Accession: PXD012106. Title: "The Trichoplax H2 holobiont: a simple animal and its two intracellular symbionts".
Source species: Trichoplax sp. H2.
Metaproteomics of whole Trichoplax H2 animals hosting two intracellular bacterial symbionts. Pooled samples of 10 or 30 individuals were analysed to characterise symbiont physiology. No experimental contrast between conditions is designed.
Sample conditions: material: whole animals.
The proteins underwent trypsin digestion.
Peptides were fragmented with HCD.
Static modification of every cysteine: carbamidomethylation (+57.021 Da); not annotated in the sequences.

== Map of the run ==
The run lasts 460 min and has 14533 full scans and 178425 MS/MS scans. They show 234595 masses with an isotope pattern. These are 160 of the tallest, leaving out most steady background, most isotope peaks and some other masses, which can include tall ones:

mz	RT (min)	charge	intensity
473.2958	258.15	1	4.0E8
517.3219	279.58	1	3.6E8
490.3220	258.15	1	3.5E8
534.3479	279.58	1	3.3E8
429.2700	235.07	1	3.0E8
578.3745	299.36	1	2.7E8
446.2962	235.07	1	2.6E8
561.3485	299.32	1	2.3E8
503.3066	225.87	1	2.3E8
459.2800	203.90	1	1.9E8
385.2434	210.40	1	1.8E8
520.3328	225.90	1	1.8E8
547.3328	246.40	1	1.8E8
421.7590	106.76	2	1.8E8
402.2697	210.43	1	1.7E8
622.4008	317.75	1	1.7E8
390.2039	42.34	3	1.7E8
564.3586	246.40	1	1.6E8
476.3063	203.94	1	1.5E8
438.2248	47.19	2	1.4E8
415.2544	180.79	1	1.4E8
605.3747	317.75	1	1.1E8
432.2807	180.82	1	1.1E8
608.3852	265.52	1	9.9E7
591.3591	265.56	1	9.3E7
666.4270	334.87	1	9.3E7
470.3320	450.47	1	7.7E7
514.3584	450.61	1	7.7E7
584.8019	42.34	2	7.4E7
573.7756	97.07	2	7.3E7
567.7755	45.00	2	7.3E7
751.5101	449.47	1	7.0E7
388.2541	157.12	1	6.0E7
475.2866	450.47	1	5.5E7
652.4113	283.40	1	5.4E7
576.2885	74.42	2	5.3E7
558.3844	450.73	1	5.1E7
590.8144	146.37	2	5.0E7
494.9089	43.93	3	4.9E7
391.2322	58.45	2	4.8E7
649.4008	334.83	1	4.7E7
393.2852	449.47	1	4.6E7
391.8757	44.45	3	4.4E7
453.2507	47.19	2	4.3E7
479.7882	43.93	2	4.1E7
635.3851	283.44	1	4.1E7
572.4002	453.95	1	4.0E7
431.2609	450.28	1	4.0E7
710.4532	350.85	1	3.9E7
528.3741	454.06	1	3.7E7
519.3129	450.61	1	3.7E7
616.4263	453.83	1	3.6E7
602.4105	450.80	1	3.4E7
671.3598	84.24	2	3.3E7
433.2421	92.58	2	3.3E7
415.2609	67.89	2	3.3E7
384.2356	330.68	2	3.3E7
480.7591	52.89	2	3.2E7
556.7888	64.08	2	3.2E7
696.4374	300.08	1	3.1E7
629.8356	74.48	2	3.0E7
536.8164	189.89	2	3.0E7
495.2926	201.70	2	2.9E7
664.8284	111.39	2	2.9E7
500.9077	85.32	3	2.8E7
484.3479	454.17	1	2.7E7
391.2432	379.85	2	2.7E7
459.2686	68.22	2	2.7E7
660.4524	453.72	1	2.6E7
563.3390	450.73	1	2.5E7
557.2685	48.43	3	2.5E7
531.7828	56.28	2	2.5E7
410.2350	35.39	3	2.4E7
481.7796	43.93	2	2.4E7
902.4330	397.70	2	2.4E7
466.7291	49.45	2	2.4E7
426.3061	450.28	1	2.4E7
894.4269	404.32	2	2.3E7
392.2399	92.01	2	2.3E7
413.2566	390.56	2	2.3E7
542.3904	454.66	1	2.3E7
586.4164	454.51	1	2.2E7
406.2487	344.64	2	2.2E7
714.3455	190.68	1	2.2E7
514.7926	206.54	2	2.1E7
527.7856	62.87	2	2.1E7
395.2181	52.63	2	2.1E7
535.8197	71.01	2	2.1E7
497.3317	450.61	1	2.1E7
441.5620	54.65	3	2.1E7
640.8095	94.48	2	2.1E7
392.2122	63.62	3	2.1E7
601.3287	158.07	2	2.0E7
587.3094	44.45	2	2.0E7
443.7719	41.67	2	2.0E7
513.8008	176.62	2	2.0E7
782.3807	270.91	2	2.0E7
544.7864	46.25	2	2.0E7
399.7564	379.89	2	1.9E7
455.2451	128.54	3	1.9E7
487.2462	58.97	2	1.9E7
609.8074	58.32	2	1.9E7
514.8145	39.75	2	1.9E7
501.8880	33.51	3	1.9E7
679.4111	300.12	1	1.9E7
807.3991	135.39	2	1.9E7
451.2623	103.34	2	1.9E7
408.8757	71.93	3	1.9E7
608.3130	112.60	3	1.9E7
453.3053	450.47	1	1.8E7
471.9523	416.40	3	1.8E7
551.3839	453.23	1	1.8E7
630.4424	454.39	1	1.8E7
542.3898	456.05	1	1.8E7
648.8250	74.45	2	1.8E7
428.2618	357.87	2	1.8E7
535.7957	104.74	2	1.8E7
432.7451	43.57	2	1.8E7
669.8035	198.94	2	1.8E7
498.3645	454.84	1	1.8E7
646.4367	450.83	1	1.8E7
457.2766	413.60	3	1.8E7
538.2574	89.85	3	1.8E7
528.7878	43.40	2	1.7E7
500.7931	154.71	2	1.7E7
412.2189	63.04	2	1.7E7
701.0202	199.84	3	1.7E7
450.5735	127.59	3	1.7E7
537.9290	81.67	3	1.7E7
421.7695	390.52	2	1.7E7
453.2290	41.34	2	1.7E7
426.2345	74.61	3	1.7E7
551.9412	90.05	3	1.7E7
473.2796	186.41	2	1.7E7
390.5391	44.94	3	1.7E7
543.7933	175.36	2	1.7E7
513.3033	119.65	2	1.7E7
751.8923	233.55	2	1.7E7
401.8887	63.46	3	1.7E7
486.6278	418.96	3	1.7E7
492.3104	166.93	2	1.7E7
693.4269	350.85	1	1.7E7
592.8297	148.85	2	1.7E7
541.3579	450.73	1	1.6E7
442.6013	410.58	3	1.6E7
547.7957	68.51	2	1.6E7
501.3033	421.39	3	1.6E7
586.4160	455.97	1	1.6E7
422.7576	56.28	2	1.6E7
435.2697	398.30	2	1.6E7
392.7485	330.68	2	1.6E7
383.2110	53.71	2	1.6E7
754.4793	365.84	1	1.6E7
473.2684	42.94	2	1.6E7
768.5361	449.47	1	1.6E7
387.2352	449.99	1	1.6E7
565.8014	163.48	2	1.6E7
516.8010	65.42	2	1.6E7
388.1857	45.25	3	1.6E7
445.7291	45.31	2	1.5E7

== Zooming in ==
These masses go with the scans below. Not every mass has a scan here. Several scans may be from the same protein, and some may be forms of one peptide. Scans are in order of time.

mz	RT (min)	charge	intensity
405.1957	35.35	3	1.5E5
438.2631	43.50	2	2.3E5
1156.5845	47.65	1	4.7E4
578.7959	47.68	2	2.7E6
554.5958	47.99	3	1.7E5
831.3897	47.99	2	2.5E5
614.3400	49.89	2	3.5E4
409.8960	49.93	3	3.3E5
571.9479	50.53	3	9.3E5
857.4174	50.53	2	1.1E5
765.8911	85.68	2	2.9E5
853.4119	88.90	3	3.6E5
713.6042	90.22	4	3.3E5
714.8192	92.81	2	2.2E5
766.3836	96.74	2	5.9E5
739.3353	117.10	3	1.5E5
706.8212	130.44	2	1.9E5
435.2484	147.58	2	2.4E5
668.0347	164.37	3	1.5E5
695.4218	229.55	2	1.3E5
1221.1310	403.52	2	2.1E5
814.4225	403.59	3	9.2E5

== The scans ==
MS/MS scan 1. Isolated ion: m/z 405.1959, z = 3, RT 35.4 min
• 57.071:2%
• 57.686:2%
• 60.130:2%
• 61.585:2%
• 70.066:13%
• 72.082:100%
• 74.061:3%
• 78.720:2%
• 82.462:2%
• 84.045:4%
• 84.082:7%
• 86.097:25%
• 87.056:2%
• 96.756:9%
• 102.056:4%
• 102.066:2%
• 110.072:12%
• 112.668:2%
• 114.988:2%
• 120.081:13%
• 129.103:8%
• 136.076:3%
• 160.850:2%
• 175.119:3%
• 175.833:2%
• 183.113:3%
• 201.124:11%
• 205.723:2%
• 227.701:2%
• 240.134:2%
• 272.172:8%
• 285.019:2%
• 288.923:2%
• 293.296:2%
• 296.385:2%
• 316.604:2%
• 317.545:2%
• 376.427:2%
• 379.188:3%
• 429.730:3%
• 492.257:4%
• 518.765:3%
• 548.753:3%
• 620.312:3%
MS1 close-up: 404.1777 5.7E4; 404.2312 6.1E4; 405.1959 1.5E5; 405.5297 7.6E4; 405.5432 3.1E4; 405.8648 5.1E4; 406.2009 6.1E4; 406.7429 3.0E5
Proposed sequence: VENNHQGYPR
Est. probability: 50%
Source protein: HTH La-type RNA-binding domain-containing protein (TRIADDRAFT_56647, B3RYR2, Trichoplax adhaerens), if the peptide is right
Annotation: 72.082 is imm(V) | 70.066 is imm(P) | 110.072 is imm(H) | 201.124 is a2 | 272.172 is y2 | 84.045 is imm(E-18) | 492.257 is y4 | 102.056 is imm(E) | 620.312 is y5 | 136.076 is imm(Y) | 175.119 is y1 | 548.753 is y9-18(2+) | 379.188 is y6(2+) | 87.056 is imm(N)

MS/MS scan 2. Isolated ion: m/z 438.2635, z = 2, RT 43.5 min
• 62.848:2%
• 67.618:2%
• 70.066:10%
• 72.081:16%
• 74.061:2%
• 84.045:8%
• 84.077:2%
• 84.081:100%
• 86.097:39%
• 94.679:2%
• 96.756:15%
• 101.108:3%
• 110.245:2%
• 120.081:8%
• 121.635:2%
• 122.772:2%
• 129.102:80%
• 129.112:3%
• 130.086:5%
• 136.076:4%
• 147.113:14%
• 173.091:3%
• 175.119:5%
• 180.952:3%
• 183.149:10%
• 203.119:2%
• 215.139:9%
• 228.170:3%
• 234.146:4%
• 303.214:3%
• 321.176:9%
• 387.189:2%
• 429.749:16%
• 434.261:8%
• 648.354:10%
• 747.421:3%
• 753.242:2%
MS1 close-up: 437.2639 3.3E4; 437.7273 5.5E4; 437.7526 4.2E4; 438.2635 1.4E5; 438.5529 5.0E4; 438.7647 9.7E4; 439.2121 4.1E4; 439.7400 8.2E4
Proposed sequence: KVDVISSK
Est. probability: 99%
Source protein: HTH La-type RNA-binding domain-containing protein (TRIADDRAFT_56647, B3RYR2, Trichoplax adhaerens)
Annotation: 84.081 is imm(K-17) | 129.102 is y1-18 | 86.097 is imm(L/I) | 72.081 is imm(V) | 429.749 is prec-17(2+) | 147.113 is y1 | 648.354 is y6 | 321.176 is y3 | 434.261 is y4 | 130.086 is y1-17 | 234.146 is y2 | 747.421 is y7 | 228.170 is b2 | 101.108 is a1

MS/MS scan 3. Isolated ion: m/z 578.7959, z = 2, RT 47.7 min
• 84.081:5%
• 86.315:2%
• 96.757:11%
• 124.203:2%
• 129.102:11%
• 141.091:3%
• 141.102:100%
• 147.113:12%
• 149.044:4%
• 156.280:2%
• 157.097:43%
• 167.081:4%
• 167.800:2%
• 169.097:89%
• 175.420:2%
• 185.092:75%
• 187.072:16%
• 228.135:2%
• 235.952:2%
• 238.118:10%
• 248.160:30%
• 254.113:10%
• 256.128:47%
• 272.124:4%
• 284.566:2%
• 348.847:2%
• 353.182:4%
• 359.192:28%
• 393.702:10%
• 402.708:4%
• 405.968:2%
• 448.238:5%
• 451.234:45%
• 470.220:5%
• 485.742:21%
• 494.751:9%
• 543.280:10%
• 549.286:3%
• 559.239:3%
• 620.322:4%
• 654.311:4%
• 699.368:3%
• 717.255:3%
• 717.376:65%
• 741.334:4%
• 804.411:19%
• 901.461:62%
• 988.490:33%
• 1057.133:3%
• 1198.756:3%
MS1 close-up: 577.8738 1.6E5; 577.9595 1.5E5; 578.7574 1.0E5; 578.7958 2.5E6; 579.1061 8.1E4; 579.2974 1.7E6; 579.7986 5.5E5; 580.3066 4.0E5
Proposed sequence: APSPSPATAETK
Est. probability: 99%
Source protein: Dihydrolipoyllysine-residue succinyltransferase component of 2-oxoglutarate dehydrogenase complex, mitochondrial (TRIADDRAFT_61268, B3SAI2, Trichoplax adhaerens)
Annotation: 141.102 is a2 | 169.097 is b2 | 185.092 is internal PS | 717.376 is y7 | 901.461 is y9 | 256.128 is b3 | 451.234 is y9(2+) | 157.097 is internal PS-28 | 988.490 is y10 | 248.160 is y2 | 359.192 is y7(2+) | 485.742 is y10-18(2+) | 804.411 is y8 | 147.113 is y1 | 129.102 is y1-18 | 238.118 is b3-18 | 543.280 is y11(2+) | 254.113 is internal SPS-18 | 393.702 is y8-18(2+) | 494.751 is y10(2+) | 470.220 is internal PATAE | 448.238 is y4 | 84.081 is imm(K-17) | 167.081 is internal PS-18 | 272.124 is internal SPS | 402.708 is y8(2+) | 620.322 is y6 | 353.182 is b4 | 699.368 is y7-18 | 549.286 is y5 | 228.135 is a3

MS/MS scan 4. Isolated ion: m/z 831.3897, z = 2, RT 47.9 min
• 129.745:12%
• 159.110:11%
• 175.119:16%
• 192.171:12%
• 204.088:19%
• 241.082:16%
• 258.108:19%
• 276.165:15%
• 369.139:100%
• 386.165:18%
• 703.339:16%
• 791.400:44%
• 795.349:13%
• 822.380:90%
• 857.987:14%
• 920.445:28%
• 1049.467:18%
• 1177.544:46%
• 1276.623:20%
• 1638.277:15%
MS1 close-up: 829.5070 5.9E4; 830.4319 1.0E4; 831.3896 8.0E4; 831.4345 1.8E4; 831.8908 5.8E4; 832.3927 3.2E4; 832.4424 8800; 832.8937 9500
Proposed sequence: QEQVQEESQSNVTR
Est. probability: 99%
Source protein: HTH La-type RNA-binding domain-containing protein (TRIADDRAFT_56647, B3RYR2, Trichoplax adhaerens)
Annotation: 369.139 is b3-17 | 822.380 is prec-18(2+) | 1177.544 is y10 | 791.400 is y7 | 920.445 is y8 | 1276.623 is y11 | 258.108 is b2 | 386.165 is b3 | 175.119 is y1 | 241.082 is b2-17 | 276.165 is y2

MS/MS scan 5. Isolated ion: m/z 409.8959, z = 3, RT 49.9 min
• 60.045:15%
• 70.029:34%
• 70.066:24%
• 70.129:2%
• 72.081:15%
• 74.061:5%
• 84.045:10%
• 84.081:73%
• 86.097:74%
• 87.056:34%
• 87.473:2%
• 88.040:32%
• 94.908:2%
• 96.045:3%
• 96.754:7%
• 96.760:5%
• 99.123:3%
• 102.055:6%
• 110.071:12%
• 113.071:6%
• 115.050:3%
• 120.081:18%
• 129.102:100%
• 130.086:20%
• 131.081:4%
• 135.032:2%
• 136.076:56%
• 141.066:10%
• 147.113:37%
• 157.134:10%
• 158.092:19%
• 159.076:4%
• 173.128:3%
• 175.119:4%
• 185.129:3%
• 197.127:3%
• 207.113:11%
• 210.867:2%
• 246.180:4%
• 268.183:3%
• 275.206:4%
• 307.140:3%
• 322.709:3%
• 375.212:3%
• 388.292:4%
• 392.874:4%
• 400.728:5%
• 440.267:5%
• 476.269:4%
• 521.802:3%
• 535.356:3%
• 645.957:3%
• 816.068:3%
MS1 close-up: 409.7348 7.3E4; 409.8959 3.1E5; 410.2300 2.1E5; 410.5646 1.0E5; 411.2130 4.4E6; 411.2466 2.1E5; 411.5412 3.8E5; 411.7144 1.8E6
Proposed sequence: NAYKESFLKK
Est. probability: 99%
Source protein: Dihydrolipoyllysine-residue succinyltransferase component of 2-oxoglutarate dehydrogenase complex, mitochondrial (TRIADDRAFT_61268, B3SAI2, Trichoplax adhaerens)
Annotation: 129.102 is y1-18 | 86.097 is imm(L/I) | 84.081 is imm(K-17) | 136.076 is imm(Y) | 147.113 is y1 | 87.056 is a1 | 130.086 is y1-17 | 158.092 is a2 | 120.081 is imm(F) | 60.045 is imm(S) | 84.045 is imm(E-18) | 102.055 is imm(E) | 440.267 is y7(2+) | 74.061 is y1(2+) | 388.292 is y3 | 275.206 is y2 | 268.183 is y4(2+) | 521.802 is y8(2+) | 535.356 is y4

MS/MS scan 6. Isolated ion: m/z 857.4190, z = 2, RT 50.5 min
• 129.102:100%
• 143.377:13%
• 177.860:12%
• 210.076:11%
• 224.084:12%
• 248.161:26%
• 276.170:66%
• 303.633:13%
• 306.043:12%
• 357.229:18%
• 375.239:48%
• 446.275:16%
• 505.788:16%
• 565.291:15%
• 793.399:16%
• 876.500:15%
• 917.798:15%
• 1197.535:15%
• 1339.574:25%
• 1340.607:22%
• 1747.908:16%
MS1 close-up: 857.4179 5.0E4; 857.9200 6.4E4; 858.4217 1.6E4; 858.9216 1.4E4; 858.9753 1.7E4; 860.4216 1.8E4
Proposed sequence: FKVAAGSESGSQSTETK
Est. probability: 90%
Source protein: Dihydrolipoyllysine-residue succinyltransferase component of 2-oxoglutarate dehydrogenase complex, mitochondrial (TRIADDRAFT_61268, B3SAI2, Trichoplax adhaerens)
Annotation: 129.102 is y1-18 | 276.170 is b2 | 375.239 is b3 | 248.161 is y2 | 1339.574 is y14 | 357.229 is b3-18 | 446.275 is b4 | 565.291 is y5 | 1197.535 is y12

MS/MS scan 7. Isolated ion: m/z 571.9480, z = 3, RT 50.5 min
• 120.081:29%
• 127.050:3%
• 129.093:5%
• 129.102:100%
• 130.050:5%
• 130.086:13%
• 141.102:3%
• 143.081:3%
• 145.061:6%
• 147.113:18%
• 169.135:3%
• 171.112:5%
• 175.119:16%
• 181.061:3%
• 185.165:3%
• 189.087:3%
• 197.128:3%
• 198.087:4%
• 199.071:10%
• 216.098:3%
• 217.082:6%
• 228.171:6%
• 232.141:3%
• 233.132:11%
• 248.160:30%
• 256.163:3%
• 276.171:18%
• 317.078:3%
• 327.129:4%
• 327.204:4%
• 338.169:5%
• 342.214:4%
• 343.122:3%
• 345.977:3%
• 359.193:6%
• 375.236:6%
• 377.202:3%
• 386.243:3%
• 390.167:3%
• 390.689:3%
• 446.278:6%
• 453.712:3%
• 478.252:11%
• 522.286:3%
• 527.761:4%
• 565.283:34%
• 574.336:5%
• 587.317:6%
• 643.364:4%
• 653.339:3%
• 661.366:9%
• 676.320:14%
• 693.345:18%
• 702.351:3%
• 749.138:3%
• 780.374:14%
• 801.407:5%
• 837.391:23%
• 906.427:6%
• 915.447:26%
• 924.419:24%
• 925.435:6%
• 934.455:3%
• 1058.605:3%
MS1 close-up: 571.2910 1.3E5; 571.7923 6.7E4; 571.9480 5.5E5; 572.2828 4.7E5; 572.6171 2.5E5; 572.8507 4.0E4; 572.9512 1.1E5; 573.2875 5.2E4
The same neutral mass as scan 6, in a different charge state and at about the same time. The peaks in common include scan 6's b2, b3, b4, y2 and y5.
Proposed sequence: FKVAAGSESGSQSTETK
Est. probability: 99%
Source protein: Dihydrolipoyllysine-residue succinyltransferase component of 2-oxoglutarate dehydrogenase complex, mitochondrial (TRIADDRAFT_61268, B3SAI2, Trichoplax adhaerens)
Annotation: 129.102 is y1-18 | 565.283 is y5 | 248.160 is y2 | 120.081 is imm(F) | 924.419 is y9 | 837.391 is y8 | 693.345 is y6 | 147.113 is y1 | 276.171 is b2 | 676.320 is y6-17 | 780.374 is y7 | 130.086 is y1-17 | 478.252 is y4 | 199.071 is internal SE-18 | 661.366 is b7 | 145.061 is internal GS | 217.082 is internal SE | 228.171 is internal KV | 446.278 is b4 | 359.193 is y3-18 | 375.236 is b3 | 906.427 is y9-18 | 574.336 is b6 | 338.169 is y6-18(2+) | 171.112 is internal VA | 198.087 is internal SQ-18 | 643.364 is b7-18 | 453.712 is y9-18(2+) | 216.098 is internal SQ | 934.455 is b10 | 143.081 is internal AA | 377.202 is y3 | 127.050 is internal GS-18 | 390.689 is y7(2+) | 189.087 is internal ST

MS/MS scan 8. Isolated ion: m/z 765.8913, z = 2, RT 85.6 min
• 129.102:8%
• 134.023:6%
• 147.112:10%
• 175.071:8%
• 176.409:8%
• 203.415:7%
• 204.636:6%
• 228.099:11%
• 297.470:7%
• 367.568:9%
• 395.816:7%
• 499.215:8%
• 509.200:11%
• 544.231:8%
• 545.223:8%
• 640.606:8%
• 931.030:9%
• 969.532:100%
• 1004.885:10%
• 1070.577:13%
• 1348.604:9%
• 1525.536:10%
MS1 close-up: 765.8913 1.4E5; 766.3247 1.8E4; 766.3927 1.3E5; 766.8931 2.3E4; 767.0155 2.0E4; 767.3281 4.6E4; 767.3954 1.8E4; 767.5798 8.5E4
Proposed sequence: SSANTTPIASNGPSVK
Est. probability: 90%
Source protein: HTH La-type RNA-binding domain-containing protein (TRIADDRAFT_56647, B3RYR2, Trichoplax adhaerens)
Annotation: 969.532 is y10 | 1070.577 is y11 | 228.099 is b3-18 | 147.112 is y1 | 175.071 is b2 | 545.223 is b6-17 | 129.102 is y1-18 | 544.231 is b6-18

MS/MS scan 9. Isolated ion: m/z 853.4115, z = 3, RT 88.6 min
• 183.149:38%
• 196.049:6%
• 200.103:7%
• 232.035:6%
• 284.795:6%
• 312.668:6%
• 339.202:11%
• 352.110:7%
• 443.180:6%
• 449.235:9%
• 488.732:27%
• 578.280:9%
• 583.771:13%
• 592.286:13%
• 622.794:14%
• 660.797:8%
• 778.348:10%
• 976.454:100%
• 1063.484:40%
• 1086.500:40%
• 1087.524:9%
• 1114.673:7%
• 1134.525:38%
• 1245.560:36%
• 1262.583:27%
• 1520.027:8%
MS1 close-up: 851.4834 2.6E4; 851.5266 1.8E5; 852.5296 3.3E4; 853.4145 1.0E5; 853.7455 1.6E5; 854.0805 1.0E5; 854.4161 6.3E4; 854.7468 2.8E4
Proposed sequence: ITKDQQEENPIQASPTAEESSQK
Est. probability: 90%
Source protein: HTH La-type RNA-binding domain-containing protein (TRIADDRAFT_56647, B3RYR2, Trichoplax adhaerens)
Annotation: 976.454 is y9 | 1086.500 is b9 | 1063.484 is y10 | 1134.525 is y11 | 1245.560 is y12-17 | 1262.583 is y12 | 488.732 is y9(2+) | 622.794 is y12-18(2+) | 583.771 is b10-17(2+) | 592.286 is b10(2+) | 339.202 is internal PIQ | 778.348 is y7 | 578.280 is y5 | 449.235 is y4 | 200.103 is internal QA

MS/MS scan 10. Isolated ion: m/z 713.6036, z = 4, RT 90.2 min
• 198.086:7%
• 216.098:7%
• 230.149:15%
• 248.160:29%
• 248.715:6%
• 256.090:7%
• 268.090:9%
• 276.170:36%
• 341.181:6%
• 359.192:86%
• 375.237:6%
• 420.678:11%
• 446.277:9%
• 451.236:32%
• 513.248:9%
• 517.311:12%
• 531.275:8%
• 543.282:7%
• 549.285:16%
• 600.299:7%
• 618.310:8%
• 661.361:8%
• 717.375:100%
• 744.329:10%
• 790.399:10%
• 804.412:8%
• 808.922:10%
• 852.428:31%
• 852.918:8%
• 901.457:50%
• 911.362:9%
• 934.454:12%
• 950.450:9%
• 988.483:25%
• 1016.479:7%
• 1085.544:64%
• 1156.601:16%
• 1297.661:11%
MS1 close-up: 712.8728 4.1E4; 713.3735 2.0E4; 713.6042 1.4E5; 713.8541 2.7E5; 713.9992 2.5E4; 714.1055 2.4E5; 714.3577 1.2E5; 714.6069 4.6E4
Against scan 6, the neutral mass is about 1137.56 Da heavier. The peaks in common include scan 6's b2, b3, b4 and y2.
Proposed sequence: FKVAAGSESGSQSTETKAPSPSPATAETK
Est. probability: 99%
Source protein: Dihydrolipoyllysine-residue succinyltransferase component of 2-oxoglutarate dehydrogenase complex, mitochondrial (TRIADDRAFT_61268, B3SAI2, Trichoplax adhaerens)
Annotation: 717.375 is y7 | 359.192 is y7(2+) | 1085.544 is y11 | 901.457 is y9 | 276.170 is b2 | 451.236 is y9(2+) | 248.160 is y2 | 988.483 is y10 | 1156.601 is y12 | 549.285 is y5 | 230.149 is y2-18 | 517.311 is b5 | 934.454 is b10 | 790.399 is b8 | 950.450 is y19-18(2+) | 446.277 is b4 | 661.361 is b7 | 804.412 is y8 | 531.275 is y5-18 | 216.098 is internal SQ | 543.282 is y11(2+) | 198.086 is internal SQ-18 | 375.237 is b3 | 341.181 is internal PATA

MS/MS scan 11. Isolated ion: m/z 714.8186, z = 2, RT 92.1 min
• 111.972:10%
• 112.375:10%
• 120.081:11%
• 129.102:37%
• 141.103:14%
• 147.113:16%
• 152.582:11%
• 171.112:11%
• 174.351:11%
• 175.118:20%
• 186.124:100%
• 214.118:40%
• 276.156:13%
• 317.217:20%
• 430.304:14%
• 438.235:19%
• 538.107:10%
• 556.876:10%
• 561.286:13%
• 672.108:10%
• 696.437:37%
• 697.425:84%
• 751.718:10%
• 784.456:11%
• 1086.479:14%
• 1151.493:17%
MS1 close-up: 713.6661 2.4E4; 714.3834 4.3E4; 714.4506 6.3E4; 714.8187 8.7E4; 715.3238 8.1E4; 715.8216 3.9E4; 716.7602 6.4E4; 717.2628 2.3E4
Proposed sequence: NVETM[+15.9949]NYGDIEK
Est. probability: 90%
Source protein: Dihydrolipoyllysine-residue succinyltransferase component of 2-oxoglutarate dehydrogenase complex, mitochondrial (TRIADDRAFT_61268, B3SAI2, Trichoplax adhaerens)
Annotation: 186.124 is a2 | 214.118 is b2 | 129.102 is y1-18 | 147.113 is y1 | 1086.479 is y9 | 561.286 is y5 | 276.156 is y2

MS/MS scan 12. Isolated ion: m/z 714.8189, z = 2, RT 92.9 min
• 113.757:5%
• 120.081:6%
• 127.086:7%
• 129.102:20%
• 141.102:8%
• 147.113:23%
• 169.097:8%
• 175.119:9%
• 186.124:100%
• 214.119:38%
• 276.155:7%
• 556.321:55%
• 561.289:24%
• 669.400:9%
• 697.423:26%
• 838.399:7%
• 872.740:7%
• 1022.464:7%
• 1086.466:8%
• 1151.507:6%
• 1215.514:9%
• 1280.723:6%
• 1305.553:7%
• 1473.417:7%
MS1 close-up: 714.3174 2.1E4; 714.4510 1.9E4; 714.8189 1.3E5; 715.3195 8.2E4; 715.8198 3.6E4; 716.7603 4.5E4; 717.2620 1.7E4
The same precursor as scan 11. Recurring here: that scan's b2, y1, y2, y5 and y9.
Proposed sequence: NVETM[+15.9949]NYGDIEK
Est. probability: 99%
Source protein: Dihydrolipoyllysine-residue succinyltransferase component of 2-oxoglutarate dehydrogenase complex, mitochondrial (TRIADDRAFT_61268, B3SAI2, Trichoplax adhaerens)
Annotation: 186.124 is a2 | 214.119 is b2 | 561.289 is y5 | 147.113 is y1 | 129.102 is y1-18 | 1215.514 is y10 | 1086.466 is y9 | 838.399 is y7 | 276.155 is y2

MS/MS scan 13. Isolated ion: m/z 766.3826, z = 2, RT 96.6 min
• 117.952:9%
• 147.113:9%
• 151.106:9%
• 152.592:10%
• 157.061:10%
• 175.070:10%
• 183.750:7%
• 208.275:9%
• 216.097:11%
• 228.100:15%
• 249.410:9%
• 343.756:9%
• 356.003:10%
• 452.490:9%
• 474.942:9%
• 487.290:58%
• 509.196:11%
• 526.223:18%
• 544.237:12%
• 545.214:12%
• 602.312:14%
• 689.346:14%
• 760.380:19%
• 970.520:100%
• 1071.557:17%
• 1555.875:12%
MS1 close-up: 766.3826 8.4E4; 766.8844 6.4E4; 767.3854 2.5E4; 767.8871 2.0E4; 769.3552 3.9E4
Relative to scan 8, this peptide measures about 0.98 Da heavier. Recurring here: scan 8's b2 and y1. Moved by the same mass: scan 8's y10 to 970.520, y11 to 1071.557.
Proposed sequence: SSANTTPIASN[+0.9840]GPSVK
Est. probability: 98%
Source protein: HTH La-type RNA-binding domain-containing protein (TRIADDRAFT_56647, B3RYR2, Trichoplax adhaerens)
Annotation: 970.520 is y10 | 487.290 is y5 | 760.380 is y8 | 1071.557 is y11 | 228.100 is b3-18 | 689.346 is y7 | 602.312 is y6 | 544.237 is b6-18 | 545.214 is b6-17 | 216.097 is internal NT | 157.061 is b2-18 | 175.070 is b2 | 147.113 is y1

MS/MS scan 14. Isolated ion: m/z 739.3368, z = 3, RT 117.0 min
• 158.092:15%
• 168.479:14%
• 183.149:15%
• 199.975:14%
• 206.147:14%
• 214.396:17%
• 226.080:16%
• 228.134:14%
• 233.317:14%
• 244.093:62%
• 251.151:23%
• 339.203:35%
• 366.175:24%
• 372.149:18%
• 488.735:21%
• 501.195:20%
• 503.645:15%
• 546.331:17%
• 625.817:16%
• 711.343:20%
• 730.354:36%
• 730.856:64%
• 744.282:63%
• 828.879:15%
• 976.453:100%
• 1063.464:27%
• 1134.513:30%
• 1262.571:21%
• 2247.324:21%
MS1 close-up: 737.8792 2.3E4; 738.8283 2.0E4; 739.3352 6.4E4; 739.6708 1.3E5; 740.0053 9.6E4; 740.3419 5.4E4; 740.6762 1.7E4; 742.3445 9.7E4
Relative to scan 9, this peptide measures about 342.22 Da lighter. The peaks in common include scan 9's y9, y9(2+), y11 and y12. Moved by the same mass: scan 9's b9 to 744.282 (b6 here).
Proposed sequence: DQQEENPIQASPTAEESSQK
Est. probability: 90%
Source protein: HTH La-type RNA-binding domain-containing protein (TRIADDRAFT_56647, B3RYR2, Trichoplax adhaerens)
Annotation: 976.453 is y9 | 744.282 is b6 | 244.093 is b2 | 339.203 is internal PIQ | 1134.513 is y11 | 488.735 is y9(2+) | 1262.571 is y12 | 501.195 is b4 | 372.149 is b3 | 226.080 is b2-18

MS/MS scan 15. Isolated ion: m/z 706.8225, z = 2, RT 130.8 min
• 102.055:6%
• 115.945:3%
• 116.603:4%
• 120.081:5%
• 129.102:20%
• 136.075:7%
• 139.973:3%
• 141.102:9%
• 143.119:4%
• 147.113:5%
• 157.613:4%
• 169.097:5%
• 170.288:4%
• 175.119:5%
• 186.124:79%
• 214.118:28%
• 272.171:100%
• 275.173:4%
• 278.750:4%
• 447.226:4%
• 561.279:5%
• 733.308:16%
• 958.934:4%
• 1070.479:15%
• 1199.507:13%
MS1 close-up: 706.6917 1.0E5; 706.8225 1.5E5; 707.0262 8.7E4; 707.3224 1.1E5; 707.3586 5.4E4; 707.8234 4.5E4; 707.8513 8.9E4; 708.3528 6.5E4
Compared with scan 11, this peptide measures about 15.99 Da lighter. Shared peaks include scan 11's b2 and y1. Moved by the same mass: that scan's y9 to 1070.479.
Proposed sequence: NVETMNYGDIEK
Est. probability: 90%
Source protein: Dihydrolipoyllysine-residue succinyltransferase component of 2-oxoglutarate dehydrogenase complex, mitochondrial (TRIADDRAFT_61268, B3SAI2, Trichoplax adhaerens)
Annotation: 186.124 is a2 | 214.118 is b2 | 129.102 is y1-18 | 1070.479 is y9 | 136.075 is imm(Y) | 102.055 is imm(E) | 147.113 is y1

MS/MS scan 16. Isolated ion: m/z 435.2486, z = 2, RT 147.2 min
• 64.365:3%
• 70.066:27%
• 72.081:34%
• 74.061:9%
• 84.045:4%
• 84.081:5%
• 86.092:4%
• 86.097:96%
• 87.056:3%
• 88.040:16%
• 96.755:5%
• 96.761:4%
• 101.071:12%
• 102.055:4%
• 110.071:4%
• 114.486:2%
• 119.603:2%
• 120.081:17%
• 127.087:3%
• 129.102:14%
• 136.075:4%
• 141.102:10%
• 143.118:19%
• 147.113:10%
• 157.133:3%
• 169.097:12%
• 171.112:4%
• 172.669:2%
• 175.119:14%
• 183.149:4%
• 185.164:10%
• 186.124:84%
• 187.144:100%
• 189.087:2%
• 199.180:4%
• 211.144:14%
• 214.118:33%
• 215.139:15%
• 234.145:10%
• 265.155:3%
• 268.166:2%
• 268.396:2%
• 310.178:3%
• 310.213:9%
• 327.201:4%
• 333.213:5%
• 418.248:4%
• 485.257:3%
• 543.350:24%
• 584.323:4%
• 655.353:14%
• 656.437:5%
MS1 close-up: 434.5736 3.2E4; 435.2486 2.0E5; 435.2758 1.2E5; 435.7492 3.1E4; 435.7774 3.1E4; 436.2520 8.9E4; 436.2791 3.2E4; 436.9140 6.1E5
Proposed sequence: TIAVFYR
Est. probability: 90%
Source protein: HTH La-type RNA-binding domain-containing protein (TRIADDRAFT_56647, B3RYR2, Trichoplax adhaerens)
Annotation: 187.144 is a2 | 86.097 is imm(L/I) | 72.081 is imm(V) | 143.118 is internal AV-28 | 120.081 is imm(F) | 215.139 is b2 | 655.353 is y5 | 175.119 is y1 | 74.061 is a1 | 584.323 is y4 | 136.075 is imm(Y) | 171.112 is internal AV | 485.257 is y3 | 268.166 is b3-18
Probable second peptide in the scan: NVIPLVSK/2 at m/z 435.28, with 147.113 is y1 | 214.118 is b2 | 234.145 is y2 | 327.201 is b3 | 333.213 is y3 | 543.350 is y5 | 656.437 is y6

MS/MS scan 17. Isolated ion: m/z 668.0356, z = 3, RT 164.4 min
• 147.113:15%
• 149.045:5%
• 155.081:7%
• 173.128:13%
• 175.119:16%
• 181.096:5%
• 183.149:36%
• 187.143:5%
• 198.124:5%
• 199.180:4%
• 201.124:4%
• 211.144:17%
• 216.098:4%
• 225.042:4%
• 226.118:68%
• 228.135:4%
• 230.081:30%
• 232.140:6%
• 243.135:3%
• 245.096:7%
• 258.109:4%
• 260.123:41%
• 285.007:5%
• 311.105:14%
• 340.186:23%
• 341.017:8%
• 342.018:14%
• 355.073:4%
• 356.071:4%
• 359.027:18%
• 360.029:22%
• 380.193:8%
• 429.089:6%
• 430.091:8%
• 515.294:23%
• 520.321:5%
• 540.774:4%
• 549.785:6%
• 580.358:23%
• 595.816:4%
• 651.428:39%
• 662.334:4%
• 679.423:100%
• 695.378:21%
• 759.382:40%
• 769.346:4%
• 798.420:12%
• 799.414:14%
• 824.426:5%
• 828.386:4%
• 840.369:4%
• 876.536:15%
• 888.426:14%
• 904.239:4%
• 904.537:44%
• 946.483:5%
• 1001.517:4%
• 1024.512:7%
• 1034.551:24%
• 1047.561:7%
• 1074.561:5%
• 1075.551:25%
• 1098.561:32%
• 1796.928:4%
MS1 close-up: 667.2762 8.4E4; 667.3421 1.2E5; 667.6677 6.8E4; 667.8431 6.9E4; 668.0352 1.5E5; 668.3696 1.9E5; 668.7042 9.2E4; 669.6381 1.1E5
Proposed sequence: RPIAAAVPQPIEPM[+15.9949]PSGVR
Est. probability: 99%
Source protein: Dihydrolipoyllysine-residue succinyltransferase component of 2-oxoglutarate dehydrogenase complex, mitochondrial (TRIADDRAFT_61268, B3SAI2, Trichoplax adhaerens)
Annotation: 679.423 is b7 | 904.537 is b9 | 759.382 is y7 | 651.428 is a7 | 1098.561 is y10 | 515.294 is y5 | 340.186 is internal PIE | 580.358 is b6 | 175.119 is y1 | 888.426 is y8 | 380.193 is y7(2+) | 549.785 is y10(2+) | 824.426 is y8-64 | 662.334 is y6 | 1001.517 is y9 | 540.774 is y10-18(2+)

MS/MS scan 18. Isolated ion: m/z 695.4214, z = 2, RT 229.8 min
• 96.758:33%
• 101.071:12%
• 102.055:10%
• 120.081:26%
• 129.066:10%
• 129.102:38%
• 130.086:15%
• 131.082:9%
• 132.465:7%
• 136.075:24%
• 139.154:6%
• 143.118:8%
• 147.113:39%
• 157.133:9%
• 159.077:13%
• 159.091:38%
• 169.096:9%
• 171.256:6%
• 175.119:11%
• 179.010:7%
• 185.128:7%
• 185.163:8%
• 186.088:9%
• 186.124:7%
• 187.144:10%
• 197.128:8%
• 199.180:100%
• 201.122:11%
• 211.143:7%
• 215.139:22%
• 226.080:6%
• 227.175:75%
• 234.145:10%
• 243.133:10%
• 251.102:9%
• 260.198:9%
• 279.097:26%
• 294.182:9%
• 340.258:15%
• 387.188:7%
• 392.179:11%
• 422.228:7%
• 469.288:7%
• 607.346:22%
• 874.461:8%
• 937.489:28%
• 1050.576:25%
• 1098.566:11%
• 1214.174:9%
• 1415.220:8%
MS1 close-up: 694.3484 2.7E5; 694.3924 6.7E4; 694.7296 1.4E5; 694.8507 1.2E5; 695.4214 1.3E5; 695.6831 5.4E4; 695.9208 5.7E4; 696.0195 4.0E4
Proposed sequence: IIIITQTPYISK
Est. probability: 99%
Source protein: HTH La-type RNA-binding domain-containing protein (TRIADDRAFT_56647, B3RYR2, Trichoplax adhaerens)
Annotation: 199.180 is a2 | 227.175 is b2 | 147.113 is y1 | 129.102 is y1-18 | 937.489 is y8 | 1050.576 is y9 | 136.075 is imm(Y) | 215.139 is internal IT | 607.346 is y5 | 130.086 is y1-17 | 340.258 is b3 | 101.071 is imm(Q) | 201.122 is internal IS | 234.145 is y2 | 187.144 is internal IT-28 | 197.128 is internal IT-18

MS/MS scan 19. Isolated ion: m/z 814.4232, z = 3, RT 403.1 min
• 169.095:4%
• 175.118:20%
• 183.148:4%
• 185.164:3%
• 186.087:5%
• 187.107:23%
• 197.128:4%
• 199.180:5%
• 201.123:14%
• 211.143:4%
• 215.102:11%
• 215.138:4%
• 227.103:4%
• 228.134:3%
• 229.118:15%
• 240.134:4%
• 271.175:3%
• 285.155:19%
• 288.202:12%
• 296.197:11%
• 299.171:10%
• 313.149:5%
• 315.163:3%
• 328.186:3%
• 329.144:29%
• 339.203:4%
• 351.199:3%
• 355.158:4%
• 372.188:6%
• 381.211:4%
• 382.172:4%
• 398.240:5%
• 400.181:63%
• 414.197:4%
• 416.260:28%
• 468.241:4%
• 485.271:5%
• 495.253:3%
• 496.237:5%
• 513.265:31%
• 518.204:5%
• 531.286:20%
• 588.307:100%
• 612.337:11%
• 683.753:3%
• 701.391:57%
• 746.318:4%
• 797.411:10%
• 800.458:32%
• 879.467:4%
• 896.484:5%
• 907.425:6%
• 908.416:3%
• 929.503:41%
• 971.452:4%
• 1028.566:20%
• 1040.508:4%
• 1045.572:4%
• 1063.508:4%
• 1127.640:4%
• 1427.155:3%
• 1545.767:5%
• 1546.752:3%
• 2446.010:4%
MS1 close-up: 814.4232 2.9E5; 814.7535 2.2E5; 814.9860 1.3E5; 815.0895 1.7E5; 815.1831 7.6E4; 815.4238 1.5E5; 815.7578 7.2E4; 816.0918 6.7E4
Proposed sequence: DVNAIVNAVSDSEVVEVIGDQLR
Est. probability: 99%
Source protein: HTH La-type RNA-binding domain-containing protein (TRIADDRAFT_56647, B3RYR2, Trichoplax adhaerens)
Annotation: 588.307 is y5 | 400.181 is b4 | 701.391 is y6 | 929.503 is y8 | 800.458 is y7 | 513.265 is b5 | 329.144 is b3 | 416.260 is y3 | 187.107 is a2 | 175.118 is y1 | 531.286 is y4 | 1028.566 is y9 | 285.155 is internal VNA | 229.118 is internal EV | 201.123 is internal EV-28 | 288.202 is y2 | 215.102 is b2 | 612.337 is b6 | 797.411 is b8 | 299.171 is internal NAI | 372.188 is a4 | 896.484 is b9 | 1545.767 is y14 | 186.087 is internal NA | 485.271 is a5 | 398.240 is internal VNAI | 496.237 is b5-17 | 414.197 is internal IGDQ | 1127.640 is y10 | 382.172 is b4-18 | 351.199 is y6(2+) | 495.253 is b5-18 | 328.186 is internal EVV | 271.175 is y2-17

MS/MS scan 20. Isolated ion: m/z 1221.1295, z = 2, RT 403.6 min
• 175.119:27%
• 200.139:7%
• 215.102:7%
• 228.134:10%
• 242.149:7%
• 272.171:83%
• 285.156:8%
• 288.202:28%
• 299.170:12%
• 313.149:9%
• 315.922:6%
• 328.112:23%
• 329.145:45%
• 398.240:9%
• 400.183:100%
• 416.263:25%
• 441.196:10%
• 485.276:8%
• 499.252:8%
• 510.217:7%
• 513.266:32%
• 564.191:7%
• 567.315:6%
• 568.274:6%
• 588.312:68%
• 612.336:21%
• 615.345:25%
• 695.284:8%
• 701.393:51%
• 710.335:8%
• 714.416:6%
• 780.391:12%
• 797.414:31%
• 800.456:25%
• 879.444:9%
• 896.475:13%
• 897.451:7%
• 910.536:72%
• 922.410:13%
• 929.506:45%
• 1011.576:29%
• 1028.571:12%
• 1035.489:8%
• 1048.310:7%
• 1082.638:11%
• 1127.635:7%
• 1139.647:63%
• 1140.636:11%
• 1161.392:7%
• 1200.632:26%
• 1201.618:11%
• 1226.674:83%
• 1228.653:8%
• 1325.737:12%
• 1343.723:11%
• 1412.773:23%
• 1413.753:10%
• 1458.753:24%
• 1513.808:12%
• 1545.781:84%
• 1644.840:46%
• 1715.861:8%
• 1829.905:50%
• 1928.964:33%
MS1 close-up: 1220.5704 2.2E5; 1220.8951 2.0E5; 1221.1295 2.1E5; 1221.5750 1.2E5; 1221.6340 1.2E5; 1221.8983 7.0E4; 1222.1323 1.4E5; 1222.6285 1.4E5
The same neutral mass as scan 19, in a different charge state and at about the same time. Recurring here: scan 19's y3, y5, y6, y7, y8, y9, y10 and y14.
Proposed sequence: DVNAIVNAVSDSEVVEVIGDQLR
Est. probability: 99%
Source protein: HTH La-type RNA-binding domain-containing protein (TRIADDRAFT_56647, B3RYR2, Trichoplax adhaerens)
Annotation: 400.183 is b4 | 1545.781 is y14 | 588.312 is y5 | 701.393 is y6 | 1829.905 is y17 | 1644.840 is y15 | 329.145 is b3 | 929.506 is y8 | 1928.964 is y18 | 513.266 is b5 | 797.414 is b8 | 288.202 is y2 | 175.119 is y1 | 800.456 is y7 | 416.263 is y3 | 1458.753 is y13 | 612.336 is b6 | 896.475 is b9 | 299.170 is internal NAI | 780.391 is b8-17 | 1028.571 is y9 | 1343.723 is y12 | 398.240 is internal VNAI | 879.444 is b9-17 | 1715.861 is y16 | 285.156 is internal VNA | 215.102 is b2 | 242.149 is internal QL | 1127.635 is y10

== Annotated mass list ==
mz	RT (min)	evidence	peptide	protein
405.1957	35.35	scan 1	VENNHQGYPR (uncertain)	HTH La-type RNA-binding domain-containing protein (B3RYR2), if the peptide is right
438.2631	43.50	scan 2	KVDVISSK	HTH La-type RNA-binding domain-containing protein (B3RYR2)
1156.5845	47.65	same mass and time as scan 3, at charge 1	APSPSPATAETK	Dihydrolipoyllysine-residue succinyltransferase component of 2-oxoglutarate dehydrogenase complex, mitochondrial (B3SAI2)
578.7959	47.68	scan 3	APSPSPATAETK	Dihydrolipoyllysine-residue succinyltransferase component of 2-oxoglutarate dehydrogenase complex, mitochondrial (B3SAI2)
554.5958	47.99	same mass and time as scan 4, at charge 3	QEQVQEESQSNVTR	HTH La-type RNA-binding domain-containing protein (B3RYR2)
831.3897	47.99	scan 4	QEQVQEESQSNVTR	HTH La-type RNA-binding domain-containing protein (B3RYR2)
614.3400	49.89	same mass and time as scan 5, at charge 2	NAYKESFLKK	Dihydrolipoyllysine-residue succinyltransferase component of 2-oxoglutarate dehydrogenase complex, mitochondrial (B3SAI2)
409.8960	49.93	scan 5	NAYKESFLKK	Dihydrolipoyllysine-residue succinyltransferase component of 2-oxoglutarate dehydrogenase complex, mitochondrial (B3SAI2)
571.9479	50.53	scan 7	FKVAAGSESGSQSTETK	Dihydrolipoyllysine-residue succinyltransferase component of 2-oxoglutarate dehydrogenase complex, mitochondrial (B3SAI2)
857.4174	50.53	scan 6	FKVAAGSESGSQSTETK	Dihydrolipoyllysine-residue succinyltransferase component of 2-oxoglutarate dehydrogenase complex, mitochondrial (B3SAI2)
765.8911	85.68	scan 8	SSANTTPIASNGPSVK	HTH La-type RNA-binding domain-containing protein (B3RYR2)
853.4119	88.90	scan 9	ITKDQQEENPIQASPTAEESSQK	HTH La-type RNA-binding domain-containing protein (B3RYR2)
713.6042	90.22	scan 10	FKVAAGSESGSQSTETKAPSPSPATAETK	Dihydrolipoyllysine-residue succinyltransferase component of 2-oxoglutarate dehydrogenase complex, mitochondrial (B3SAI2)
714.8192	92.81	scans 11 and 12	NVETM[+15.9949]NYGDIEK	Dihydrolipoyllysine-residue succinyltransferase component of 2-oxoglutarate dehydrogenase complex, mitochondrial (B3SAI2)
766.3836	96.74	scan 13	SSANTTPIASN[+0.9840]GPSVK	HTH La-type RNA-binding domain-containing protein (B3RYR2)
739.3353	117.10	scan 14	DQQEENPIQASPTAEESSQK	HTH La-type RNA-binding domain-containing protein (B3RYR2)
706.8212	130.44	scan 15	NVETMNYGDIEK	Dihydrolipoyllysine-residue succinyltransferase component of 2-oxoglutarate dehydrogenase complex, mitochondrial (B3SAI2)
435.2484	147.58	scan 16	TIAVFYR	HTH La-type RNA-binding domain-containing protein (B3RYR2)
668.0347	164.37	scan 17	RPIAAAVPQPIEPM[+15.9949]PSGVR	Dihydrolipoyllysine-residue succinyltransferase component of 2-oxoglutarate dehydrogenase complex, mitochondrial (B3SAI2)
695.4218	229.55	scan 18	IIIITQTPYISK	HTH La-type RNA-binding domain-containing protein (B3RYR2)
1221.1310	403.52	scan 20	DVNAIVNAVSDSEVVEVIGDQLR	HTH La-type RNA-binding domain-containing protein (B3RYR2)
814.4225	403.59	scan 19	DVNAIVNAVSDSEVVEVIGDQLR	HTH La-type RNA-binding domain-containing protein (B3RYR2)

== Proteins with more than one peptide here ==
- Scans 2, 4, 8, 9, 13, 14, 16, 18, 19 and 20: 8 peptides of HTH La-type RNA-binding domain-containing protein (TRIADDRAFT_56647, B3RYR2, Trichoplax adhaerens). These scans cover residues 79-94, 146-168, 362-368, 375-397, 428-441, 587-598 and 650-657 of its 788 residues. Scan 1 may belong here too.
- Scans 3, 5, 6, 7, 10, 11, 12, 15 and 17: 6 peptides of Dihydrolipoyllysine-residue succinyltransferase component of 2-oxoglutarate dehydrogenase complex, mitochondrial (TRIADDRAFT_61268, B3SAI2, Trichoplax adhaerens). These scans cover residues 80-108, 151-169, 213-222 and 281-292 of its 405 residues.